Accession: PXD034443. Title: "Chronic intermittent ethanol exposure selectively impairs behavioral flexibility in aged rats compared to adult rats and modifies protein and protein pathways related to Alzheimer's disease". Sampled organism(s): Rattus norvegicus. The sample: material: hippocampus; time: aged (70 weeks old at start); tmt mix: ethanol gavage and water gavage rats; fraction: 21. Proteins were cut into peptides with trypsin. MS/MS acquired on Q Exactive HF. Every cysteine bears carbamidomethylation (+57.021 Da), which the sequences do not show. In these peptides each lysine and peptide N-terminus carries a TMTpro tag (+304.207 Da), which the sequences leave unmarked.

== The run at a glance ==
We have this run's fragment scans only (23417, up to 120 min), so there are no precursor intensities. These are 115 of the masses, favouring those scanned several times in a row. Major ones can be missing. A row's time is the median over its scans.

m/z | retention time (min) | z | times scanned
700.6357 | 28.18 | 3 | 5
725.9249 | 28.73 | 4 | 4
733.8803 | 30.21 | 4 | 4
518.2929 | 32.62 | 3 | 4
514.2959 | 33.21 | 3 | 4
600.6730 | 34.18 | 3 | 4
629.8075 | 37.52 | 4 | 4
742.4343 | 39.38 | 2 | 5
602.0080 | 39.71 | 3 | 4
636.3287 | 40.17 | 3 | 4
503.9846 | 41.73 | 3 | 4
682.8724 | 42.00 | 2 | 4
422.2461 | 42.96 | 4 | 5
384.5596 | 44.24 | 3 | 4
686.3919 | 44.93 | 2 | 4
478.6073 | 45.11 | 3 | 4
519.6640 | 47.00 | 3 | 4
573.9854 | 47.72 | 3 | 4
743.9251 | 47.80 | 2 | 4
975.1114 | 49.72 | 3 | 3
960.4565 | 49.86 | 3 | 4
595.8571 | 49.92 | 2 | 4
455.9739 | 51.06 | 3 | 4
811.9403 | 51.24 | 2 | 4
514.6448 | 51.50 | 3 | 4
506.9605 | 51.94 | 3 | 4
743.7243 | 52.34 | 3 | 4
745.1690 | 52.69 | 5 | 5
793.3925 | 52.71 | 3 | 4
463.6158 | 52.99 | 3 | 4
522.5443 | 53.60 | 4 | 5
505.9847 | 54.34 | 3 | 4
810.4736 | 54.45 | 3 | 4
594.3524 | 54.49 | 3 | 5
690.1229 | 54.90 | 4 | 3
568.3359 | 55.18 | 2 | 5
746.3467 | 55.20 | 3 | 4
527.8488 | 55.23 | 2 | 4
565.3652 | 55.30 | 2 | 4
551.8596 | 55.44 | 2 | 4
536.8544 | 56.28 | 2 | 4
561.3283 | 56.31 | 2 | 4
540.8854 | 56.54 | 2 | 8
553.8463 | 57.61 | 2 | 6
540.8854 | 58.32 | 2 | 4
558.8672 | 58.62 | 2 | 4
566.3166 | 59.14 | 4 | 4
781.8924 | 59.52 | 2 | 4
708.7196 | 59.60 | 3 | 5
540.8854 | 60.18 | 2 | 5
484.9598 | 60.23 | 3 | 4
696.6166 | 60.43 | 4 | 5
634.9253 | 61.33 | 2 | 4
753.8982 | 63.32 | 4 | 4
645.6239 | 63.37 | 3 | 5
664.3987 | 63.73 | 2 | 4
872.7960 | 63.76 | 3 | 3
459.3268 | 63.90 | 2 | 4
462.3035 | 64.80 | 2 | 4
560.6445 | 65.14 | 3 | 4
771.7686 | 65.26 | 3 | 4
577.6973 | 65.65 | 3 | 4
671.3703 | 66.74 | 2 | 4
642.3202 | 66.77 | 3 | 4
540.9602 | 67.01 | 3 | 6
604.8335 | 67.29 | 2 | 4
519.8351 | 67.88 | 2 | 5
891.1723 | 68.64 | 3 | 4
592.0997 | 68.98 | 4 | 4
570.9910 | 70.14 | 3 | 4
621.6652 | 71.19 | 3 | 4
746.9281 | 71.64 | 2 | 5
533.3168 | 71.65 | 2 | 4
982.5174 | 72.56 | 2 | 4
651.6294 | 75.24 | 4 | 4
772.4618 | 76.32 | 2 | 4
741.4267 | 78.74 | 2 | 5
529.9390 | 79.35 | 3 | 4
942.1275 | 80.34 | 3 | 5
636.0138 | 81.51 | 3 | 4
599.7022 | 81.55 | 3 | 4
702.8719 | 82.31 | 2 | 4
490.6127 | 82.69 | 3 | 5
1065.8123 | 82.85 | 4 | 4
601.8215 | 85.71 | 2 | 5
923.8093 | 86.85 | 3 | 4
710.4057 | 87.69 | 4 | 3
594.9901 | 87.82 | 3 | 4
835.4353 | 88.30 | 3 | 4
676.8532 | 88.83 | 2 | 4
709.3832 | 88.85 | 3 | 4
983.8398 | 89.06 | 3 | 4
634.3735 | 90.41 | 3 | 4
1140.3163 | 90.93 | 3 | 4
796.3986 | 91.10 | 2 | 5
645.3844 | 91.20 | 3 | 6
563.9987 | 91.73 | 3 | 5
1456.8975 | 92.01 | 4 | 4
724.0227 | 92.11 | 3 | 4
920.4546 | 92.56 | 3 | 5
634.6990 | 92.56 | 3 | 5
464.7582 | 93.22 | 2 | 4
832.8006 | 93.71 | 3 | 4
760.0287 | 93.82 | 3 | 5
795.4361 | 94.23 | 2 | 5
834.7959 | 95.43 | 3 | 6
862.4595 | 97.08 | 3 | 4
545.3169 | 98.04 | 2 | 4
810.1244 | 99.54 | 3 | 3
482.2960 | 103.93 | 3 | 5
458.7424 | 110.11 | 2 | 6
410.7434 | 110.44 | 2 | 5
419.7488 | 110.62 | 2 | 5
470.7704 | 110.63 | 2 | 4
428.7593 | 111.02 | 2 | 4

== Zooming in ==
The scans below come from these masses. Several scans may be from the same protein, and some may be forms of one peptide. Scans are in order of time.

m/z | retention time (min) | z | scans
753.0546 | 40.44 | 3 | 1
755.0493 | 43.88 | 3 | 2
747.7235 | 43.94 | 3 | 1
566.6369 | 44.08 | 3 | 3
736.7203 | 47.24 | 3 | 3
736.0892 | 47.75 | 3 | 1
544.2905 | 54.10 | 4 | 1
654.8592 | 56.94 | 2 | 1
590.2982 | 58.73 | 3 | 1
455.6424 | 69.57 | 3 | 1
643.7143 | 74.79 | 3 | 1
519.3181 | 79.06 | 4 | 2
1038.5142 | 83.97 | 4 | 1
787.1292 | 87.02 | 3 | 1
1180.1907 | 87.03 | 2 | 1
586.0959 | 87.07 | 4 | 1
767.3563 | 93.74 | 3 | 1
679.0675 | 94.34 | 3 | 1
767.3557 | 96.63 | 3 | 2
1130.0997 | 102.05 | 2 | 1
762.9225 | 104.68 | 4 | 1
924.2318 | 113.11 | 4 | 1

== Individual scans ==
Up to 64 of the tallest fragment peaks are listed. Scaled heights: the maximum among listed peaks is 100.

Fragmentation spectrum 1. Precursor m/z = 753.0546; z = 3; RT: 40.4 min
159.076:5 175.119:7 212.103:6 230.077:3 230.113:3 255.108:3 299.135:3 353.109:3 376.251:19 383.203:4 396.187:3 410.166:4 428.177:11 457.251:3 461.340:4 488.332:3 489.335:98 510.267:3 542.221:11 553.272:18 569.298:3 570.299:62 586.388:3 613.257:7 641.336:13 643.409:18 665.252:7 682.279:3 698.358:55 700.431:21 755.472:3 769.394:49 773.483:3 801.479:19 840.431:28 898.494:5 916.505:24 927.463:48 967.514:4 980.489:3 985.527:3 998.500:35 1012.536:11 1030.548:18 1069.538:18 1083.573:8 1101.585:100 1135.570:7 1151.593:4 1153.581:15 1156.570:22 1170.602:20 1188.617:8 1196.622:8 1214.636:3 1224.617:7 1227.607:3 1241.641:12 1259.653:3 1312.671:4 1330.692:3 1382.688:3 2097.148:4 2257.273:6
Peak labels:
  159.076 int GT
  175.119 y1+
  212.103 int PGG
  230.077 int DN
  230.113 int ASA
  299.135 int GAP(ox)G
  376.251 b1+
  383.203 y3-NH3+
  396.187 int P(ox)GPQ
  428.177 int PGGTD
  457.251 y4+
  461.340 a2+
  489.335 b2+
  542.221 int PGGTDN
  553.272 y5-NH3+
  570.299 y5+
  586.388 b3+
  641.336 y6+
  643.409 b4+
  698.358 y7+
  700.431 b5+
  769.394 y8+
  773.483 a6+
  801.479 b6+
  840.431 y9+
  898.494 b7-H2O+
  916.505 b7+
  927.463 y10+
  980.489 y11-H2O+
  998.500 y11+
  1012.536 b8-H2O+
  1030.548 b8+
  1069.538 y12+
  1083.573 b9-H2O+
  1101.585 b9+
  1156.570 y13+
  1170.602 b10-H2O+
  1188.617 b10+
  1227.607 y14+
  1241.641 b11-H2O+
  1259.653 b11+
  1312.671 b12-H2O+
  1330.692 b12+
Candidates:
  ALPGGTDNASAASAAGAP(ox)GPQR, 0.90
Protein: Neuronal pentraxin receptor (Nptxr, O35764)

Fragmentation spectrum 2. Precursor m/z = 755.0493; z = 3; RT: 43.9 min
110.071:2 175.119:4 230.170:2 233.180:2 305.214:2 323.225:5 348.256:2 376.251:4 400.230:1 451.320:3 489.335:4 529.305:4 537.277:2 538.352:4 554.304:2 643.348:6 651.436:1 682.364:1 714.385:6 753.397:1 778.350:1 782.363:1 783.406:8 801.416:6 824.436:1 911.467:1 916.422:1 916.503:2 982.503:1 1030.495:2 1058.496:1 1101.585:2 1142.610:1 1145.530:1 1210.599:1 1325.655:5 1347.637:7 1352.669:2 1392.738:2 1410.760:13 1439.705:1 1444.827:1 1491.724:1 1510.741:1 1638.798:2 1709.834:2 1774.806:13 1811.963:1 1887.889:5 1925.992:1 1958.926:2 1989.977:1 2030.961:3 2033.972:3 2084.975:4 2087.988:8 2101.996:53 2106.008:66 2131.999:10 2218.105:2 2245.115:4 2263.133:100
Peak labels: no ion series assigned
Candidates: unknown

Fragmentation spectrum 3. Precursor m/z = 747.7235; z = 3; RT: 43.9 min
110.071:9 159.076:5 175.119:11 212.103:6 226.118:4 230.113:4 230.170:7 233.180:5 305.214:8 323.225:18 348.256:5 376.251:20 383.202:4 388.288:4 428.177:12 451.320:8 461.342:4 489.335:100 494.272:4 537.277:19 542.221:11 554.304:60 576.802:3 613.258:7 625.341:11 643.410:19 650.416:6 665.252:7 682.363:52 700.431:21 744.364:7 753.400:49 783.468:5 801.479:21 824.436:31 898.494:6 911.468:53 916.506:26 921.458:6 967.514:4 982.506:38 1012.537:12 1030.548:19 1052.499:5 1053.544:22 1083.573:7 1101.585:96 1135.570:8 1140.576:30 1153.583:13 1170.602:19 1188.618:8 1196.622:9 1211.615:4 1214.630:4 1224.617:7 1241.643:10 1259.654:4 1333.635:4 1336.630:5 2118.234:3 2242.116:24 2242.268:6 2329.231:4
Against scan 1, this peptide measures about 15.99 Da lighter. Shared peaks include scan 1's b5+, b6+, b7+, b8+, b9+, b10+, b11+ and y1+. Moved by the same mass: scan 1's y5+ to 554.304, y6+ to 625.341, y7+ to 682.363, y8+ to 753.400, y9+ to 824.436.
Peak labels:
  159.076 int GT
  175.119 y1+
  212.103 int PGG
  226.118 int PQ
  230.113 int ASA
  305.214 tag ion
  348.256 a1+
  376.251 b1+
  383.202 y3-NH3+
  428.177 int PGGTD
  461.342 a2+
  489.335 b2+
  537.277 y5-NH3+
  542.221 int PGGTDN
  554.304 y5+
  625.341 y6+
  643.410 b4+
  682.363 y7+
  700.431 b5+
  753.400 y8+
  783.468 b6-H2O+
  801.479 b6+
  824.436 y9+
  898.494 b7-H2O+
  911.468 y10+
  916.506 b7+
  982.506 y11+
  1012.537 b8-H2O+
  1030.548 b8+
  1053.544 y12+
  1083.573 b9-H2O+
  1101.585 b9+
  1140.576 y13+
  1170.602 b10-H2O+
  1188.618 b10+
  1211.615 y14+
  1241.643 b11-H2O+
  1259.654 b11+
Candidates:
  ALPGGTDNASAASAAGAPGPQR, 0.99
Protein: Neuronal pentraxin receptor (Nptxr, O35764)

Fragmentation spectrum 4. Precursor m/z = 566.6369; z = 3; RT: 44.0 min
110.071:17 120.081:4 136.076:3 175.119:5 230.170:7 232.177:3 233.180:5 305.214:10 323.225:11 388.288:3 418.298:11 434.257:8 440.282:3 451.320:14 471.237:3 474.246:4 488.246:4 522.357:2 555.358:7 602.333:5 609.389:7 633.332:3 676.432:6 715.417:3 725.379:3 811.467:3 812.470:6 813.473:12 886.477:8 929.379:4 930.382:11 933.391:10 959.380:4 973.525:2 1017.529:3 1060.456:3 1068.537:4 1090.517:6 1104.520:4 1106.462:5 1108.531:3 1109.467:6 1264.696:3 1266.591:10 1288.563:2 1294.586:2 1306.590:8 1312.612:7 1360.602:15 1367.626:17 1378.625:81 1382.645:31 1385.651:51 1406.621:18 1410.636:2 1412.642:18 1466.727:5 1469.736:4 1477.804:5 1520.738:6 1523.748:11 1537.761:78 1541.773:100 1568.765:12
Peak labels:
  136.076 Y immonium
  305.214 tag ion
  434.257 b1+
  451.320 y1+
  522.357 y2+
  609.389 y3+
  725.379 b3+
  973.525 y6+
Candidates:
  EYQLNDSAK and a sodium ion in place of a proton (+21.982 Da), position not fixed by the fragments, 0.40
  none of these, 0.60
Protein: Guanine nucleotide-binding protein G(o) subunit alpha (Gnao1, P59215), if the peptide is right

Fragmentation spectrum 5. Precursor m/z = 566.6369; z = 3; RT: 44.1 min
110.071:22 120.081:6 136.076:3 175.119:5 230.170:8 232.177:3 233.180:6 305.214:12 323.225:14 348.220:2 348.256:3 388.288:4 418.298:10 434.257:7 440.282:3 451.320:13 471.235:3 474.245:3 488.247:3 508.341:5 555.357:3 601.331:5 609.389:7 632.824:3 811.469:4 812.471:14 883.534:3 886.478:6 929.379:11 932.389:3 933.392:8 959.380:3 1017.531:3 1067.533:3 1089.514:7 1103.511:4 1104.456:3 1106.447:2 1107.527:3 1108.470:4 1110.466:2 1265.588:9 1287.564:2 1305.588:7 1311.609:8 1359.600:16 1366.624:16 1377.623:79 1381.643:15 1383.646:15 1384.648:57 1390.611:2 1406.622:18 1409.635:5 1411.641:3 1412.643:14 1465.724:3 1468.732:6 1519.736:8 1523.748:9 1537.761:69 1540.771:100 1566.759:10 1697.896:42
Peak labels: no ion series assigned
Candidates: no confident match

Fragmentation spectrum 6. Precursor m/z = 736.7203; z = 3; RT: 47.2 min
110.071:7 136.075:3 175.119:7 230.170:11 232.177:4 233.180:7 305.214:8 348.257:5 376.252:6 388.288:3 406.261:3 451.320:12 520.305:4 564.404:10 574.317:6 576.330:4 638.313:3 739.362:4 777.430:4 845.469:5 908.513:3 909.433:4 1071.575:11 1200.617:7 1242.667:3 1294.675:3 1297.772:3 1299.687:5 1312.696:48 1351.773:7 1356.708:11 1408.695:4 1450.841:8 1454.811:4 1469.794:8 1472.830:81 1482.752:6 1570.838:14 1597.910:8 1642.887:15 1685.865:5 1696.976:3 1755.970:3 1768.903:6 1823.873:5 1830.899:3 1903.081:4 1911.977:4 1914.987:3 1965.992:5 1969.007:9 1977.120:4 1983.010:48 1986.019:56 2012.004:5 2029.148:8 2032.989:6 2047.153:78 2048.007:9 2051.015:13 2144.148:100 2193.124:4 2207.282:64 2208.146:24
Peak labels:
  136.075 Y immonium
  175.119 y1+
  305.214 tag ion
  348.257 a1+
  376.252 b1+
  574.317 b3-CH4SO+
  638.313 b3+
  739.362 b4+
  845.469 b6-CH4SO+
  908.513 y5+
  1071.575 y6+
  1200.617 y7+
  1299.687 y8+
  1356.708 y9+
  1408.695 b11-CH4SO+
  1469.794 y10+
  1570.838 y11+
  1685.865 y12+
  1768.903 y13-CH4SO+
  2208.146 parent+
Candidates:
  AM(ox)DTLGVEYGDKER, 0.90
Protein: Guanine nucleotide-binding protein G(o) subunit alpha (Gnao1, P59215)

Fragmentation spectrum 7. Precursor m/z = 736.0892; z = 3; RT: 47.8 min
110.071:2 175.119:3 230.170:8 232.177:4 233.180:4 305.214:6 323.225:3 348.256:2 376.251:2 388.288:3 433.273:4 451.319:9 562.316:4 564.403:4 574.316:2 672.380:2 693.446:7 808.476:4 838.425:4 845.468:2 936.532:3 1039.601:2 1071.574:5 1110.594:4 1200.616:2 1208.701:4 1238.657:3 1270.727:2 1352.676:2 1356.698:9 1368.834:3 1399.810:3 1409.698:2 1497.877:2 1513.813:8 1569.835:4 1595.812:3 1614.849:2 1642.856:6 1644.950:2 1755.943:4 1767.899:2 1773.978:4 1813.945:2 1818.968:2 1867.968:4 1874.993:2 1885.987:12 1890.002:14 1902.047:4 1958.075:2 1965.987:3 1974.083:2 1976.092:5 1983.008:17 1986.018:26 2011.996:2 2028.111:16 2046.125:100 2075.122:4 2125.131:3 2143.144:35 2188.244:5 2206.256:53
Peak labels:
  305.214 tag ion
  433.273 b1+
  451.319 y1+
  562.316 b2+
  564.403 y2+
  693.446 y3+
  808.476 y4+
  838.425 b4+
  936.532 y5+
  1270.727 b5+
  1368.834 y6+
  1497.877 y7+
  1513.813 b7+
  1642.856 b8+
  1644.950 y8+
  1755.943 b9+
  1773.978 y9+
  2206.256 parent+
Candidates:
  QEFEKQDELK, 0.90
Protein: Cullin-associated NEDD8-dissociated protein 1 (Cand1, P97536)

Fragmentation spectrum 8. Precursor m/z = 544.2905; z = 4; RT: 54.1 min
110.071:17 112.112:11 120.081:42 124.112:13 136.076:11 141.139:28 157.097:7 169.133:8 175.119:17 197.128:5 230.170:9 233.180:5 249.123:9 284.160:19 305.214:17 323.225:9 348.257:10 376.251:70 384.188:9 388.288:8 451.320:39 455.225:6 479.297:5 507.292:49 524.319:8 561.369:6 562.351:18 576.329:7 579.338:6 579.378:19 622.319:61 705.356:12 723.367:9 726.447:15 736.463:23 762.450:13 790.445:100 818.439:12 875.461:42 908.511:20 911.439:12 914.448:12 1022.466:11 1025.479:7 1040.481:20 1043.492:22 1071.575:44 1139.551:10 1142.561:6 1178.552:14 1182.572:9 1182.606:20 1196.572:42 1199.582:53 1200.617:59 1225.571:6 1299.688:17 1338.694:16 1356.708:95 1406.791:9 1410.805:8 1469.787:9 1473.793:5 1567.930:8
Compared with scan 6, the neutral mass is about 34.01 Da lighter. Recurring here: that scan's b1+, y1+, y5+, y6+, y7+, y8+, y9+ and y10+. Moved by the same mass: scan 6's b4+ to 705.356.
Peak labels:
  136.076 Y immonium
  157.097 int GV
  169.133 int T(-h2o)L-CO
  175.119 y1+
  197.128 int T(-h2o)L
  305.214 tag ion
  348.257 a1+
  376.251 b1+
  479.297 a2+
  507.292 b2+
  562.351 int KE
  622.319 b3+
  705.356 b4+
  736.463 y3+
  790.445 a5+
  818.439 b5+
  875.461 b6+
  908.511 y5+
  1071.575 y6+
  1182.606 y7-H2O+
  1200.617 y7+
  1299.688 y8+
  1338.694 y9-H2O+
  1356.708 y9+
  1469.787 y10+
Candidates:
  AMDT(-h2o)LGVEYGDKER, 0.65
  none of these, 0.35
Protein: Guanine nucleotide-binding protein G(o) subunit alpha (Gnao1, P59215), if the peptide is right

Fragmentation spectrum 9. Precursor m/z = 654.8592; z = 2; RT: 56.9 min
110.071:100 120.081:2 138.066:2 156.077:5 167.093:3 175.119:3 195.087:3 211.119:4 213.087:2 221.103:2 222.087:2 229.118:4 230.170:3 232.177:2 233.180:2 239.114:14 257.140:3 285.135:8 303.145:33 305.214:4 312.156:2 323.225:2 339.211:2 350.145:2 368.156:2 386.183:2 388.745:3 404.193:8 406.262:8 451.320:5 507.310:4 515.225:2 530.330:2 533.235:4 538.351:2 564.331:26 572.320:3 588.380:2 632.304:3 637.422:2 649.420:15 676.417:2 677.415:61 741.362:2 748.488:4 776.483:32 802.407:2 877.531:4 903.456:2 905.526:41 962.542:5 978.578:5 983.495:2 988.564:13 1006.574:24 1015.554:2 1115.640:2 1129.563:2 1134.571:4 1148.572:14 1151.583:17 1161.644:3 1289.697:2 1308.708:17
Peak labels:
  110.071 H immonium
  120.081 F immonium
  211.119 int TH-CO
  221.103 int TH-H2O
  229.118 int VE
  239.114 int TH
  285.135 y2-H2O+
  303.145 y2+
  305.214 tag ion
  350.145 int ETH-H2O
  368.156 int ETH
  386.183 y3-H2O+
  404.193 y3+
  406.262 b1+
  507.310 b2+
  515.225 y4-H2O+
  533.235 y4+
  564.331 b3+
  572.320 b8++
  632.304 y5+
  649.420 a4+
  677.415 b4+
  748.488 a5+
  776.483 b5+
  802.407 y7+
  877.531 a6+
  903.456 y8+
  905.526 b6+
  978.578 a7+
  988.564 b7-H2O+
  1006.574 b7+
  1308.708 parent+
Candidates:
  TTGIVETHF, 0.99
Protein: Guanine nucleotide-binding protein G(o) subunit alpha (Gnao1, P59215) (or a close relative)

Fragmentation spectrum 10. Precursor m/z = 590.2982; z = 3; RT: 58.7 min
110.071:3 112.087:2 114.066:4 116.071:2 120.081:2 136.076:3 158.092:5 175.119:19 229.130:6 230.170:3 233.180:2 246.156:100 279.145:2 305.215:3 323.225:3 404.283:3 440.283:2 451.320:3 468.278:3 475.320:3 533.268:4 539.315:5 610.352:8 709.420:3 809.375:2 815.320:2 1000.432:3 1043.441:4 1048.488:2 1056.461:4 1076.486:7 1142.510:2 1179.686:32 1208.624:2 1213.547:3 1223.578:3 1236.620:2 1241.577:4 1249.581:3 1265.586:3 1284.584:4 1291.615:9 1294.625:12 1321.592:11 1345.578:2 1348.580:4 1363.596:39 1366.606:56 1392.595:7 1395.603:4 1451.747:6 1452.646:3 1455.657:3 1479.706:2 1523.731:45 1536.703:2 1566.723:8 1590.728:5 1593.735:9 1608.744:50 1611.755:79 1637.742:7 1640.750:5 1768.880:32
Peak labels:
  112.087 R-NH3 immonium
  120.081 F immonium
  136.076 Y immonium
  158.092 y1-NH3+
  175.119 y1+
  229.130 y2-NH3+
  246.156 y2+
  305.215 tag ion
  440.283 a1+
  468.278 b1+
  533.268 y5+
  539.315 b2+
  610.352 b3+
  709.420 b4+
  1043.441 y9-NH3+
  1142.510 y10-NH3+
  1208.624 a8+
  1213.547 y11-NH3+
  1236.620 b8+
  1284.584 y12-NH3+
  1523.731 b11+
  1768.880 parent+
Candidates:
  YAAVTQFEATDAR with a sodium ion in place of a proton (+21.982 Da) (unlocalised), 0.90
Protein: Aminopeptidase (Npepps, F1M9V7)

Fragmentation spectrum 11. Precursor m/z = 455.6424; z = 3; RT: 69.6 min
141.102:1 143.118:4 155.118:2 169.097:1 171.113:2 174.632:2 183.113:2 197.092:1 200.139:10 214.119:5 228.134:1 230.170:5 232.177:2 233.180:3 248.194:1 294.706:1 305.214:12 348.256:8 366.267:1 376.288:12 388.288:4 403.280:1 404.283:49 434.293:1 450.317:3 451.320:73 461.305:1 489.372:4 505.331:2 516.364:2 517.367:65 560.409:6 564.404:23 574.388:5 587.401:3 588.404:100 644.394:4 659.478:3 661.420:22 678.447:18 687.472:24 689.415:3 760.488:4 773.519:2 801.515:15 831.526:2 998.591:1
Peak labels:
  143.118 int AV-CO
  171.113 int AV
  200.139 int NL-CO
  214.119 int VN
  228.134 int NL
  305.214 tag ion
  376.288 a1+
  404.283 b1+
  434.293 y1-NH3+
  451.320 y1+
  489.372 a2+
  517.367 b2+
  560.409 a3+
  564.404 y2+
  588.404 b3+
  659.478 a4+
  661.420 y3-NH3+
  678.447 y3+
  687.472 b4+
  760.488 y4-NH3+
  773.519 a5+
  801.515 b5+
  831.526 y5-NH3+
Candidates:
  VIAVNLK, 0.99
Protein: (3R)-3-hydroxyacyl-CoA dehydrogenase (Hsd17b8, Q6MGB5)

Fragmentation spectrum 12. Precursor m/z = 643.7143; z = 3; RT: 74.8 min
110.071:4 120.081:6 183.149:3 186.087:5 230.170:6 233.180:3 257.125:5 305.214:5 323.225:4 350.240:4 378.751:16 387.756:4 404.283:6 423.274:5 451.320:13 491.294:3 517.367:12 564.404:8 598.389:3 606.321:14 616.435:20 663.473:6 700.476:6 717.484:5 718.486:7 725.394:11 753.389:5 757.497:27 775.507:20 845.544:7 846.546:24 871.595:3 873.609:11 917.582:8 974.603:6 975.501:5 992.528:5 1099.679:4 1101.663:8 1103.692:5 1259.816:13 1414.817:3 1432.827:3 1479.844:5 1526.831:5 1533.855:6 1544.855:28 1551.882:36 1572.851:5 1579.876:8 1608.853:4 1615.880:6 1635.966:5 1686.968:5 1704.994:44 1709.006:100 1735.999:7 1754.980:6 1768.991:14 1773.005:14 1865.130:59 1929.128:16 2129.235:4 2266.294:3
Peak labels:
  120.081 F immonium
  305.214 tag ion
  451.320 y1+
  491.294 b1+
  564.404 y2+
  606.321 b2+
  663.473 y3+
  725.394 a3+
  753.389 b3+
  873.609 y5+
  992.528 b5-CH4SO+
  1259.816 y8-CH4SO+
  1414.817 b9-CH4SO+
  1929.128 parent+
Candidates:
  WDFM(ox)RPIVLK, 0.90
Protein: Cullin-5 (Cul5, Q9JJ31)

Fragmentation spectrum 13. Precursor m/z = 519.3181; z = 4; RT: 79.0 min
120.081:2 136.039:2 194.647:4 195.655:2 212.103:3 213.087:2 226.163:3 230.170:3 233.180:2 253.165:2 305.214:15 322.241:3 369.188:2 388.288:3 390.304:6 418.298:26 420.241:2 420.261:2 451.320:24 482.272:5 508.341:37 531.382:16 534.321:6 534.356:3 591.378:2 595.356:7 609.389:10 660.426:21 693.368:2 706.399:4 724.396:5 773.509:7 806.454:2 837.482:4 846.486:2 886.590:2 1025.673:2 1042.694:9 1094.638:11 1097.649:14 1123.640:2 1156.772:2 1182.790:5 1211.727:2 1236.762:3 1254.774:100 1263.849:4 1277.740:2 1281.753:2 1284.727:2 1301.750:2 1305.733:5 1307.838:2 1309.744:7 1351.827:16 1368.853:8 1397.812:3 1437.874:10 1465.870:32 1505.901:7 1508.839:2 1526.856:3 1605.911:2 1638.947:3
Peak labels:
  212.103 int PN
  213.087 int PD
  226.163 y1++
  305.214 tag ion
  369.188 int RPD
  390.304 a1+
  418.298 b1+
  451.320 y1+
  482.272 int LRPD
  508.341 y2+
  531.382 b2+
  591.378 y3-H2O+
  609.389 y3+
  660.426 b3+
  706.399 y4-NH3+
  773.509 b4+
  886.590 b5+
  1025.673 b6-NH3+
  1042.694 b6+
  1236.762 b8-H2O+
  1254.774 b8+
  1284.727 y9-NH3+
  1301.750 y9+
  1351.827 b9+
  1397.812 y10-NH3+
  1437.874 a10+
  1465.870 b10+
  1526.856 y11-NH3+
  1638.947 y12-H2O+
Candidates:
  ILELLRPDPNTGK, 0.99
Protein: Splicing factor 3B subunit 3 (Sf3b3, E9PT66)

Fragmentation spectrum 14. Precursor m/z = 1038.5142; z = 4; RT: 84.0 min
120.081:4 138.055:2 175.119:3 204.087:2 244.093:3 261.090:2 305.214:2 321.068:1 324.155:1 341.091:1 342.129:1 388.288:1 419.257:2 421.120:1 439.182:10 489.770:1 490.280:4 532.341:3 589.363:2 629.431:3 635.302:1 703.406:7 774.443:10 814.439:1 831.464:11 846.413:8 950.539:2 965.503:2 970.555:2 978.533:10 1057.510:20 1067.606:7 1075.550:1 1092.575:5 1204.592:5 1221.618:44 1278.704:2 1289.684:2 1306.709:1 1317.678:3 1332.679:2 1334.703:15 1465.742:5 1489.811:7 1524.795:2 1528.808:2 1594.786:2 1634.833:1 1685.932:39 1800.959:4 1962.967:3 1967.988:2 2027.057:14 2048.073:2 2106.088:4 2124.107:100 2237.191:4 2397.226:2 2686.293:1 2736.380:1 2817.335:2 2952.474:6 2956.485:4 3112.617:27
Peak labels:
  120.081 F immonium
  175.119 y1+
  244.093 int NE
  261.090 int ME
  305.214 tag ion
  321.068 int CC
  324.155 int PPE
  342.129 int PED
  419.257 b1+
  421.120 int MEC
  439.182 int PPED
  490.280 y4+
  532.341 b2+
  589.363 b3+
  629.431 int PVK
  635.302 int PPEDPV
  703.406 b4+
  774.443 b5+
  814.439 b6-NH3+
  831.464 b6+
  846.413 y8+
  950.539 a7+
  965.503 y15++
  970.555 int PEDPVK
  978.533 b7+
  1057.510 y10+
  1075.550 b8-NH3+
  1092.575 b8+
  1204.592 b9-NH3+
  1221.618 b9+
  1306.709 a10+
  1317.678 b10-NH3+
  1334.703 b10+
  1465.742 b11+
  1489.811 y11+
  1594.786 b12+
  1685.932 y13+
  1800.959 y14+
  2027.057 y16+
  2106.088 y17-H2O+
  2124.107 y17+
  2237.191 y18+
  2397.226 y19+
  2686.293 y21+
  2817.335 y22+
Candidates:
  NIGNAGFNEIMECCLPPEDPVKPNPGSDMIAR, 0.99
Protein: ArfGAP with SH3 domain, ankyrin repeat and PH domain 2 (Asap2, A0A8I6GLF1)

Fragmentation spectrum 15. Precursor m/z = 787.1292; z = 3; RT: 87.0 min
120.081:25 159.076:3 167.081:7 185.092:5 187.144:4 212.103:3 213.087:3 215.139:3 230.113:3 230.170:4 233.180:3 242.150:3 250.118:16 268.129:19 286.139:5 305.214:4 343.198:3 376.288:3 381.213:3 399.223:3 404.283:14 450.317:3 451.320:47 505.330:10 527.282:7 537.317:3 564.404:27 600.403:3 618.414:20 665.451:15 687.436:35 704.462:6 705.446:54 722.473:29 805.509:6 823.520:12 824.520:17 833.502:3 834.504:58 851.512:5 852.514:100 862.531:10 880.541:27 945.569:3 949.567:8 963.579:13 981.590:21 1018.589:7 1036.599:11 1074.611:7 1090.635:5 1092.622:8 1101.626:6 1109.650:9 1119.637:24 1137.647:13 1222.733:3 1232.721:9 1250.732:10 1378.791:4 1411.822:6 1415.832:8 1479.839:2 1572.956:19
Peak labels:
  120.081 F immonium
  159.076 int TG
  167.081 int PS-H2O
  185.092 int PS
  187.144 int TL-CO
  212.103 int QT-H2O
  215.139 int TL
  230.113 int QT
  242.150 int LQ
  268.129 int PST-H2O
  286.139 int PST
  305.214 tag ion
  343.198 int TLQ
  376.288 a1+
  399.223 int PSTL
  404.283 b1+
  451.320 y1+
  505.330 b2+
  527.282 int PSTLQ
  564.404 y2+
  600.403 b3-H2O+
  618.414 b3+
  665.451 y3+
  687.436 b4-H2O+
  704.462 y4-H2O+
  705.446 b4+
  722.473 y4+
  805.509 y5-H2O+
  823.520 y5+
  824.520 a5+
  834.504 b5-H2O+
  852.514 b5+
  862.531 y6-H2O+
  880.541 y6+
  949.567 b6+
  963.579 y7-H2O+
  981.590 y7+
  1018.589 b7-H2O+
  1036.599 b7+
  1092.622 y8-NH3+
  1109.650 y8+
  1119.637 b8-H2O+
  1137.647 b8+
  1222.733 y9+
  1232.721 b9-H2O+
  1250.732 b9+
  1378.791 b10+
  1479.839 b11+
Candidates:
  VTLSFPSTLQTGTGTLK, 0.99
Protein: Aminopeptidase (Npepps, F1M9V7)

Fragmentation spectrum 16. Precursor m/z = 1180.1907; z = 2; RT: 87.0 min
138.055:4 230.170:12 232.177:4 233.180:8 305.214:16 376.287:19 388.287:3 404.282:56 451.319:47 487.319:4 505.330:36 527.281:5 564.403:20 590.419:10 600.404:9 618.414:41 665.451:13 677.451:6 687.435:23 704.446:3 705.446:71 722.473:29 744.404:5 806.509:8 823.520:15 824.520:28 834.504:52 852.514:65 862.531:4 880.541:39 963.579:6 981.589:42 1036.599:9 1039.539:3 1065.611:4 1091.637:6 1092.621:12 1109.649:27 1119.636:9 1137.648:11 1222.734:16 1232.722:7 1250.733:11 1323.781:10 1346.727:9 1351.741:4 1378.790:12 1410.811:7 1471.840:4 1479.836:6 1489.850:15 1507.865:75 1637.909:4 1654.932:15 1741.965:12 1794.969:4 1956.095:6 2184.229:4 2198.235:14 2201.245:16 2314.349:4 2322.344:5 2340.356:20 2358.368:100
The same neutral mass as scan 15, in a different charge state and at about the same time. Recurring here: scan 15's y2+, y3+, y4+, y5+, y6+, y7+, y8+ and y9+.
Peak labels:
  305.214 tag ion
  376.287 a1+
  404.282 b1+
  451.319 y1+
  487.319 b2-H2O+
  505.330 b2+
  527.281 int PSTLQ
  564.403 y2+
  590.419 a3+
  600.404 b3-H2O+
  618.414 b3+
  665.451 y3+
  677.451 a4+
  687.435 b4-H2O+
  705.446 b4+
  722.473 y4+
  823.520 y5+
  824.520 a5+
  834.504 b5-H2O+
  852.514 b5+
  862.531 y6-H2O+
  880.541 y6+
  963.579 y7-H2O+
  981.589 y7+
  1036.599 b7+
  1091.637 y8-H2O+
  1092.621 y8-NH3+
  1109.649 y8+
  1119.636 b8-H2O+
  1137.648 b8+
  1222.734 y9+
  1232.722 b9-H2O+
  1250.733 b9+
  1323.781 y10+
  1378.790 b10+
  1410.811 y11+
  1479.836 b11+
  1489.850 y12-H2O+
  1507.865 y12+
  1637.909 b13+
  1654.932 y13+
  1741.965 y14+
  1956.095 y16+
Candidates:
  VTLSFPSTLQTGTGTLK, 0.99
Protein: Aminopeptidase (Npepps, F1M9V7)

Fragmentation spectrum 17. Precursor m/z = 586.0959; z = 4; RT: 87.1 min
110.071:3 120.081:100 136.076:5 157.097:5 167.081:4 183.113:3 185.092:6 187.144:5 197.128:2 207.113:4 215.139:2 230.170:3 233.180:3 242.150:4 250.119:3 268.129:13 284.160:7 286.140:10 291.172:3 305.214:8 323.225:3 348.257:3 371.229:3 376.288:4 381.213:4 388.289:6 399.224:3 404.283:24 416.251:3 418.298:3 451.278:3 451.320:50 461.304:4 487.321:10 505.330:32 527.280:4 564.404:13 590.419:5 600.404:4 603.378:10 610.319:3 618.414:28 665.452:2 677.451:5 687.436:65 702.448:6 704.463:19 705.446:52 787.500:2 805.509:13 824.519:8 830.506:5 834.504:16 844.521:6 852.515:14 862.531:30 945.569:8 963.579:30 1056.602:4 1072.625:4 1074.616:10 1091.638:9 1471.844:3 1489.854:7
Peak labels:
  120.081 F immonium
  157.097 int PS-CO
  167.081 int PS-H2O
  185.092 int PS
  187.144 int TL-CO
  197.128 int T(-h2o)L
  215.139 int TL
  242.150 int LQ
  268.129 int PST-H2O
  286.140 int PST
  305.214 tag ion
  376.288 a1+
  399.224 int PSTL
  404.283 b1+
  451.320 y1+
  487.321 b2-H2O+
  505.330 b2+
  527.280 int PSTLQ
  564.404 y2+
  590.419 a3+
  600.404 b3-H2O+
  618.414 b3+
  677.451 a4+
  687.436 b4-H2O+
  704.463 y4+
  705.446 b4+
  787.500 y5-H2O+
  805.509 y5+
  824.519 a5+
  834.504 b5-H2O+
  844.521 y6-H2O+
  852.515 b5+
  862.531 y6+
  945.569 y7-H2O+
  963.579 y7+
  1074.616 y8-NH3+
  1091.638 y8+
  1471.844 y12-H2O+
  1489.854 y12+
Candidates:
  VTLSFPSTLQTGTGT(-h2o)LK, 0.40
  VTLSFPSTLQTGT(-h2o)GTLK, 0.35
  none of these, 0.25
The site of the modification is ambiguous.
Protein: Aminopeptidase (Npepps, F1M9V7), if the peptide is right

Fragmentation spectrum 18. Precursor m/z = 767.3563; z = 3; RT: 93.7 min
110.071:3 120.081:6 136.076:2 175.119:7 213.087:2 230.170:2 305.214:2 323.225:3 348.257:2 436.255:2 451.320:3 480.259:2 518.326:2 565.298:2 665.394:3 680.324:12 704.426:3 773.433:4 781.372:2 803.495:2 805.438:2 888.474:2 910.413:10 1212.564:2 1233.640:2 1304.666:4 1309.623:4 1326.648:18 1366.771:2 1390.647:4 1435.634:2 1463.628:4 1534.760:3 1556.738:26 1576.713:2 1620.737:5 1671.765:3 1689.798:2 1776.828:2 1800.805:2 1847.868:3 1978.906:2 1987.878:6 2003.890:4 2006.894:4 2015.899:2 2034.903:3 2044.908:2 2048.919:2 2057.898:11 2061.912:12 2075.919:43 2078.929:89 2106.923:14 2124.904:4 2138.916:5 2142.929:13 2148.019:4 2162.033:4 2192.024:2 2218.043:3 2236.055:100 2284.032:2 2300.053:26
Peak labels:
  120.081 F immonium
  175.119 y1+
  305.214 tag ion
  436.255 b1+
  565.298 b2+
  680.324 b3+
  773.433 y7-CH4SO+
  781.372 b4+
  910.413 b5+
  1326.648 y12-CH4SO+
  1390.647 y12+
  1435.634 a10+
  1463.628 b10+
  1556.738 y14-CH4SO+
  1576.713 b11+
  1620.737 y14+
  1671.765 y15-CH4SO+
  1689.798 b12+
  1776.828 b13+
  1800.805 y16-CH4SO+
  1847.868 b14+
  1978.906 b15+
  2300.053 parent+
Candidates:
  MEDTEPFSAELLSAMM(ox)R with a sodium ion in place of a proton (+21.982 Da) (unlocalised), 0.20
  MEDTEPFSAELLSAM(ox)MR and a sodium ion in place of a proton (+21.982 Da), position not fixed by the fragments, 0.20
  none of these, 0.60
The site of the modification is ambiguous.
Protein: Guanine nucleotide-binding protein G(o) subunit alpha (Gnao1, P59215), if the peptide is right

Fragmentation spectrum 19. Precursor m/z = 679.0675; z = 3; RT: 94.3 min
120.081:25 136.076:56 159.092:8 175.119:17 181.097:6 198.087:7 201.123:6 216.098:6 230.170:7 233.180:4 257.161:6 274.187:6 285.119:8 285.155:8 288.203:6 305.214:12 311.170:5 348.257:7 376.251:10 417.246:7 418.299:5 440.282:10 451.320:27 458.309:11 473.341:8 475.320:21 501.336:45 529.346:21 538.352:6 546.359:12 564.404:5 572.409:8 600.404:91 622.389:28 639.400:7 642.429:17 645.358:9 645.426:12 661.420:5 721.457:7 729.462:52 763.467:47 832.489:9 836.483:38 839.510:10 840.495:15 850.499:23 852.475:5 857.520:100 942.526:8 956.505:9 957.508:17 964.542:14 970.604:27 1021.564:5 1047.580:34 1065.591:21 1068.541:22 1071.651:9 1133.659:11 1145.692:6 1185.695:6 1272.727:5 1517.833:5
Peak labels:
  136.076 Y immonium
  175.119 y1+
  198.087 int NT-H2O
  201.123 int SL
  216.098 int NT
  257.161 y2-NH3+
  274.187 y2+
  305.214 tag ion
  458.309 y4+
  473.341 a2+
  501.336 b2+
  529.346 y5+
  572.409 a3+
  600.404 b3+
  642.429 y6+
  729.462 y7+
  763.467 b4+
  832.489 b5-H2O+
  839.510 y8-H2O+
  840.495 y8-NH3+
  850.499 b5+
  857.520 y8+
  964.542 b6+
  970.604 y9+
  1047.580 b7-H2O+
  1065.591 b7+
  1071.651 y10+
  1185.695 y11+
  1272.727 y12+
  1517.833 y14-NH3+
Candidates:
  PVVYSNTIQSLAAIVR, 0.99
Protein: Guanine nucleotide-binding protein G(o) subunit alpha (Gnao1, P59215)

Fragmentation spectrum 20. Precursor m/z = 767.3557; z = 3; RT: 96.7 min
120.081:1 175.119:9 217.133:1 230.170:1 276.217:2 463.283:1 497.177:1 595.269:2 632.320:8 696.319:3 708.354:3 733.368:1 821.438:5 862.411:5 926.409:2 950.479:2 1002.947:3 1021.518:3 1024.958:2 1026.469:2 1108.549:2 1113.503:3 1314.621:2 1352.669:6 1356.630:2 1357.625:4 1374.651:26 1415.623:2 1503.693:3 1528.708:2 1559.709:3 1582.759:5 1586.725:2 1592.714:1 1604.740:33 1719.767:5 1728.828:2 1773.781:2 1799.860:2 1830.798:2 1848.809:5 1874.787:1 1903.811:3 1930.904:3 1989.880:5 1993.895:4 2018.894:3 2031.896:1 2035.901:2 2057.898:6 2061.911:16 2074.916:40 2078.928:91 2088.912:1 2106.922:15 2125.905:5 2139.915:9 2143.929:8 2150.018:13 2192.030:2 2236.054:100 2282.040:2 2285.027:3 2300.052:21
Peak labels:
  120.081 F immonium
  175.119 y1+
  595.269 y5+
  632.320 b3-CH4SO+
  696.319 b3+
  708.354 y6+
  733.368 b4-CH4SO+
  821.438 y7+
  950.479 y8+
  1021.518 y9+
  1108.549 y10+
  1352.669 y12+
  1415.623 b10-CH4SO+
  1503.693 y13+
  1528.708 b11-CH4SO+
  1586.725 y14-H2O+
  1592.714 b11+
  1604.740 y14+
  1719.767 y15+
  1728.828 b13-CH4SO+
  1799.860 b14-CH4SO+
  1830.798 y16-H2O+
  1848.809 y16+
  1930.904 b15-CH4SO+
  2300.052 parent+
Candidates:
  M(ox)EDTEPFSAELLSAMMR with a sodium ion in place of a proton (+21.982 Da) (unlocalised), 0.90
Protein: Guanine nucleotide-binding protein G(o) subunit alpha (Gnao1, P59215)

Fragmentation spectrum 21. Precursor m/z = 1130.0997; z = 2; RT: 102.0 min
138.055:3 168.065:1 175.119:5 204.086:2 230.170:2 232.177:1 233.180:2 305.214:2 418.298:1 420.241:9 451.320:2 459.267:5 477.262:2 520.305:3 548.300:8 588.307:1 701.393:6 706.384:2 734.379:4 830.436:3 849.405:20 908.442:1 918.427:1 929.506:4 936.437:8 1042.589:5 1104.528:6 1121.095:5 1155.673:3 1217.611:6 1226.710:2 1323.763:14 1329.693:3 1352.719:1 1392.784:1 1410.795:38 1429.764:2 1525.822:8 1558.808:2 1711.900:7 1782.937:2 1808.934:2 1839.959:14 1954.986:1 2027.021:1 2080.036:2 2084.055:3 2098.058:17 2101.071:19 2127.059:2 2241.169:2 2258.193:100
Peak labels:
  175.119 y1+
  305.214 tag ion
  420.241 b1+
  459.267 y4+
  477.262 b2+
  520.305 a3+
  548.300 b3+
  588.307 y5+
  701.393 y6+
  706.384 a4+
  734.379 b4+
  830.436 y7+
  849.405 b5+
  908.442 a6+
  918.427 b6-H2O+
  929.506 y8+
  936.437 b6+
  1042.589 y9+
  1104.528 b8+
  1121.095 parent-H2O++
  1155.673 y10+
  1217.611 b9+
  1226.710 y11+
  1323.763 y12+
  1392.784 y13-H2O+
  1410.795 y13+
  1429.764 b11+
  1525.822 y14+
  1558.808 b12+
  1711.900 y15+
  1782.937 y16+
  1839.959 y17+
Candidates:
  DGAWDSPALLVELENAVR, 0.99
Protein: Neuronal pentraxin receptor (Nptxr, O35764)

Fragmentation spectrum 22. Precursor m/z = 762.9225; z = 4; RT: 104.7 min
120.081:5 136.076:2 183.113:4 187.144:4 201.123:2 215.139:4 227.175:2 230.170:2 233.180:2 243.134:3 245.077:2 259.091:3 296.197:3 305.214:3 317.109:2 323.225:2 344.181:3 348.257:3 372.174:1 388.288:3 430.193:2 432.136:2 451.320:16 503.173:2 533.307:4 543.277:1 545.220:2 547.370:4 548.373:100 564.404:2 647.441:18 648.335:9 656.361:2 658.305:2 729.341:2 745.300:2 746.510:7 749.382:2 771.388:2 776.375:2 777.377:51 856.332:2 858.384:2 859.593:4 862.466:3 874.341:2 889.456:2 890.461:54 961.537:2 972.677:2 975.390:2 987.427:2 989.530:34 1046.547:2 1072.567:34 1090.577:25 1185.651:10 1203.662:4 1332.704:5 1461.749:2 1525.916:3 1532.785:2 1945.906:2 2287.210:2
Peak labels:
  183.113 int VT-H2O
  187.144 int TL-CO
  201.123 int VT
  215.139 int TL
  227.175 int IL
  243.134 int EL
  245.077 int DE
  259.091 int EE
  296.197 int VVP
  305.214 tag ion
  317.109 int DGGS
  344.181 int TLE
  372.174 int LEE
  451.320 y1+
  533.307 b2+
  548.373 y2+
  647.441 y3+
  648.335 b3+
  746.510 y4+
  749.382 a4+
  777.377 b4+
  859.593 y5+
  862.466 a5+
  890.461 b5+
  961.537 a6+
  972.677 y6+
  989.530 b6+
  1072.567 b7-H2O+
  1090.577 b7+
  1185.651 b8-H2O+
  1203.662 b8+
  1332.704 b9+
  1461.749 b10+
  1532.785 b11+
  1945.906 b16-H2O+
Candidates:
  PMDELVTLEEADGGSDILLVVPK, 0.99
Protein: Calcium-binding and coiled-coil domain-containing protein 1 (Calcoco1, Q66HR5)

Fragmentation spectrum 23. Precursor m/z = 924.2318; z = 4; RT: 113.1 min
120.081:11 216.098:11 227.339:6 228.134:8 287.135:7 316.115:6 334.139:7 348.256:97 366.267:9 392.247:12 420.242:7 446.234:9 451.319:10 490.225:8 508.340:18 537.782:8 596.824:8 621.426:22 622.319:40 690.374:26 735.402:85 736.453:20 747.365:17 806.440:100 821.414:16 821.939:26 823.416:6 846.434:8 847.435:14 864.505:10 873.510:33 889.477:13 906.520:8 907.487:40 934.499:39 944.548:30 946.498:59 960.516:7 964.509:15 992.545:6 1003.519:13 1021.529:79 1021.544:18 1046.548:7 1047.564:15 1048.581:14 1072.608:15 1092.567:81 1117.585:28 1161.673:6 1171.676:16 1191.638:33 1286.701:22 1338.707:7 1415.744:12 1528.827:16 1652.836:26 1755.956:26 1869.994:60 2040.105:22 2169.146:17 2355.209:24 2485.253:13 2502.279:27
Peak labels: no ion series assigned
Candidates: unidentified

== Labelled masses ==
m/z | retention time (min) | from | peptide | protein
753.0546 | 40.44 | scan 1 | ALPGGTDNASAASAAGAP(ox)GPQR | Nptxr
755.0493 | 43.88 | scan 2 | unknown | -
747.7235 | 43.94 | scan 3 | ALPGGTDNASAASAAGAPGPQR | Nptxr
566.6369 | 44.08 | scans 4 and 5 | EYQLNDSAK with a sodium ion in place of a proton (+21.982 Da); the site is not settled (only a guess) | Gnao1, if the peptide is right
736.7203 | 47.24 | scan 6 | AM(ox)DTLGVEYGDKER | Gnao1
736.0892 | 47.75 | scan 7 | QEFEKQDELK | Cand1
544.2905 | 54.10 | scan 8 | AMDT(-h2o)LGVEYGDKER (uncertain) | Gnao1, if the peptide is right
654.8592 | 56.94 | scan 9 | TTGIVETHF | Gnao1 (or a close relative)
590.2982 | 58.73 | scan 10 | YAAVTQFEATDAR + a sodium ion in place of a proton (+21.982 Da) (site open) | Npepps
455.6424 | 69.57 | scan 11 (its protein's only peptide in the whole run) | VIAVNLK | Hsd17b8 (rests on one peptide)
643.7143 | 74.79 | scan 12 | WDFM(ox)RPIVLK | Cul5
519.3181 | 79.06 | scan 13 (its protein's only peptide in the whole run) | ILELLRPDPNTGK | Sf3b3 (rests on one peptide)
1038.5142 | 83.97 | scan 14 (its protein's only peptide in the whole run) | NIGNAGFNEIMECCLPPEDPVKPNPGSDMIAR | Asap2 (rests on one peptide)
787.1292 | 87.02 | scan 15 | VTLSFPSTLQTGTGTLK | Npepps
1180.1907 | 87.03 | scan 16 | VTLSFPSTLQTGTGTLK | Npepps
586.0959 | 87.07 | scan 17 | VTLSFPSTLQTGTGT(-h2o)LK (only a guess) | Npepps, if the peptide is right
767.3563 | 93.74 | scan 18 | MEDTEPFSAELLSAMM(ox)R and a sodium ion in place of a proton (+21.982 Da), position not fixed by the fragments (only a guess) | Gnao1, if the peptide is right
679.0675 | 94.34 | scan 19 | PVVYSNTIQSLAAIVR | Gnao1
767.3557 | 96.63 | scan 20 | M(ox)EDTEPFSAELLSAMMR with a sodium ion in place of a proton (+21.982 Da); the site is not settled | Gnao1
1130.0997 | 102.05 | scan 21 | DGAWDSPALLVELENAVR | Nptxr
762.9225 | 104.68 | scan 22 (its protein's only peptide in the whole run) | PMDELVTLEEADGGSDILLVVPK | Calcoco1 (rests on one peptide)
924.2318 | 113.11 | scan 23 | unknown | -

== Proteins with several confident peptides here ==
- Scans 1, 3 and 21: 2 peptides of Neuronal pentraxin receptor (Nptxr, O35764). These scans cover residues 35-56 and 176-193 of its 494 residues.
- Scans 6, 9, 19 and 20: 4 peptides of Guanine nucleotide-binding protein G(o) subunit alpha (Gnao1, P59215). These scans cover residues 71-100, 114-130 and 182-190 of its 354 residues. 1 of the peptides could also come from a close relative. Scans 4, 8 and 18 may belong here too.
- Scans 10, 15 and 16: 2 peptides of Aminopeptidase (Npepps, F1M9V7). These scans cover residues 130-146 and 174-186 of its 920 residues. Scan 17 may belong here too.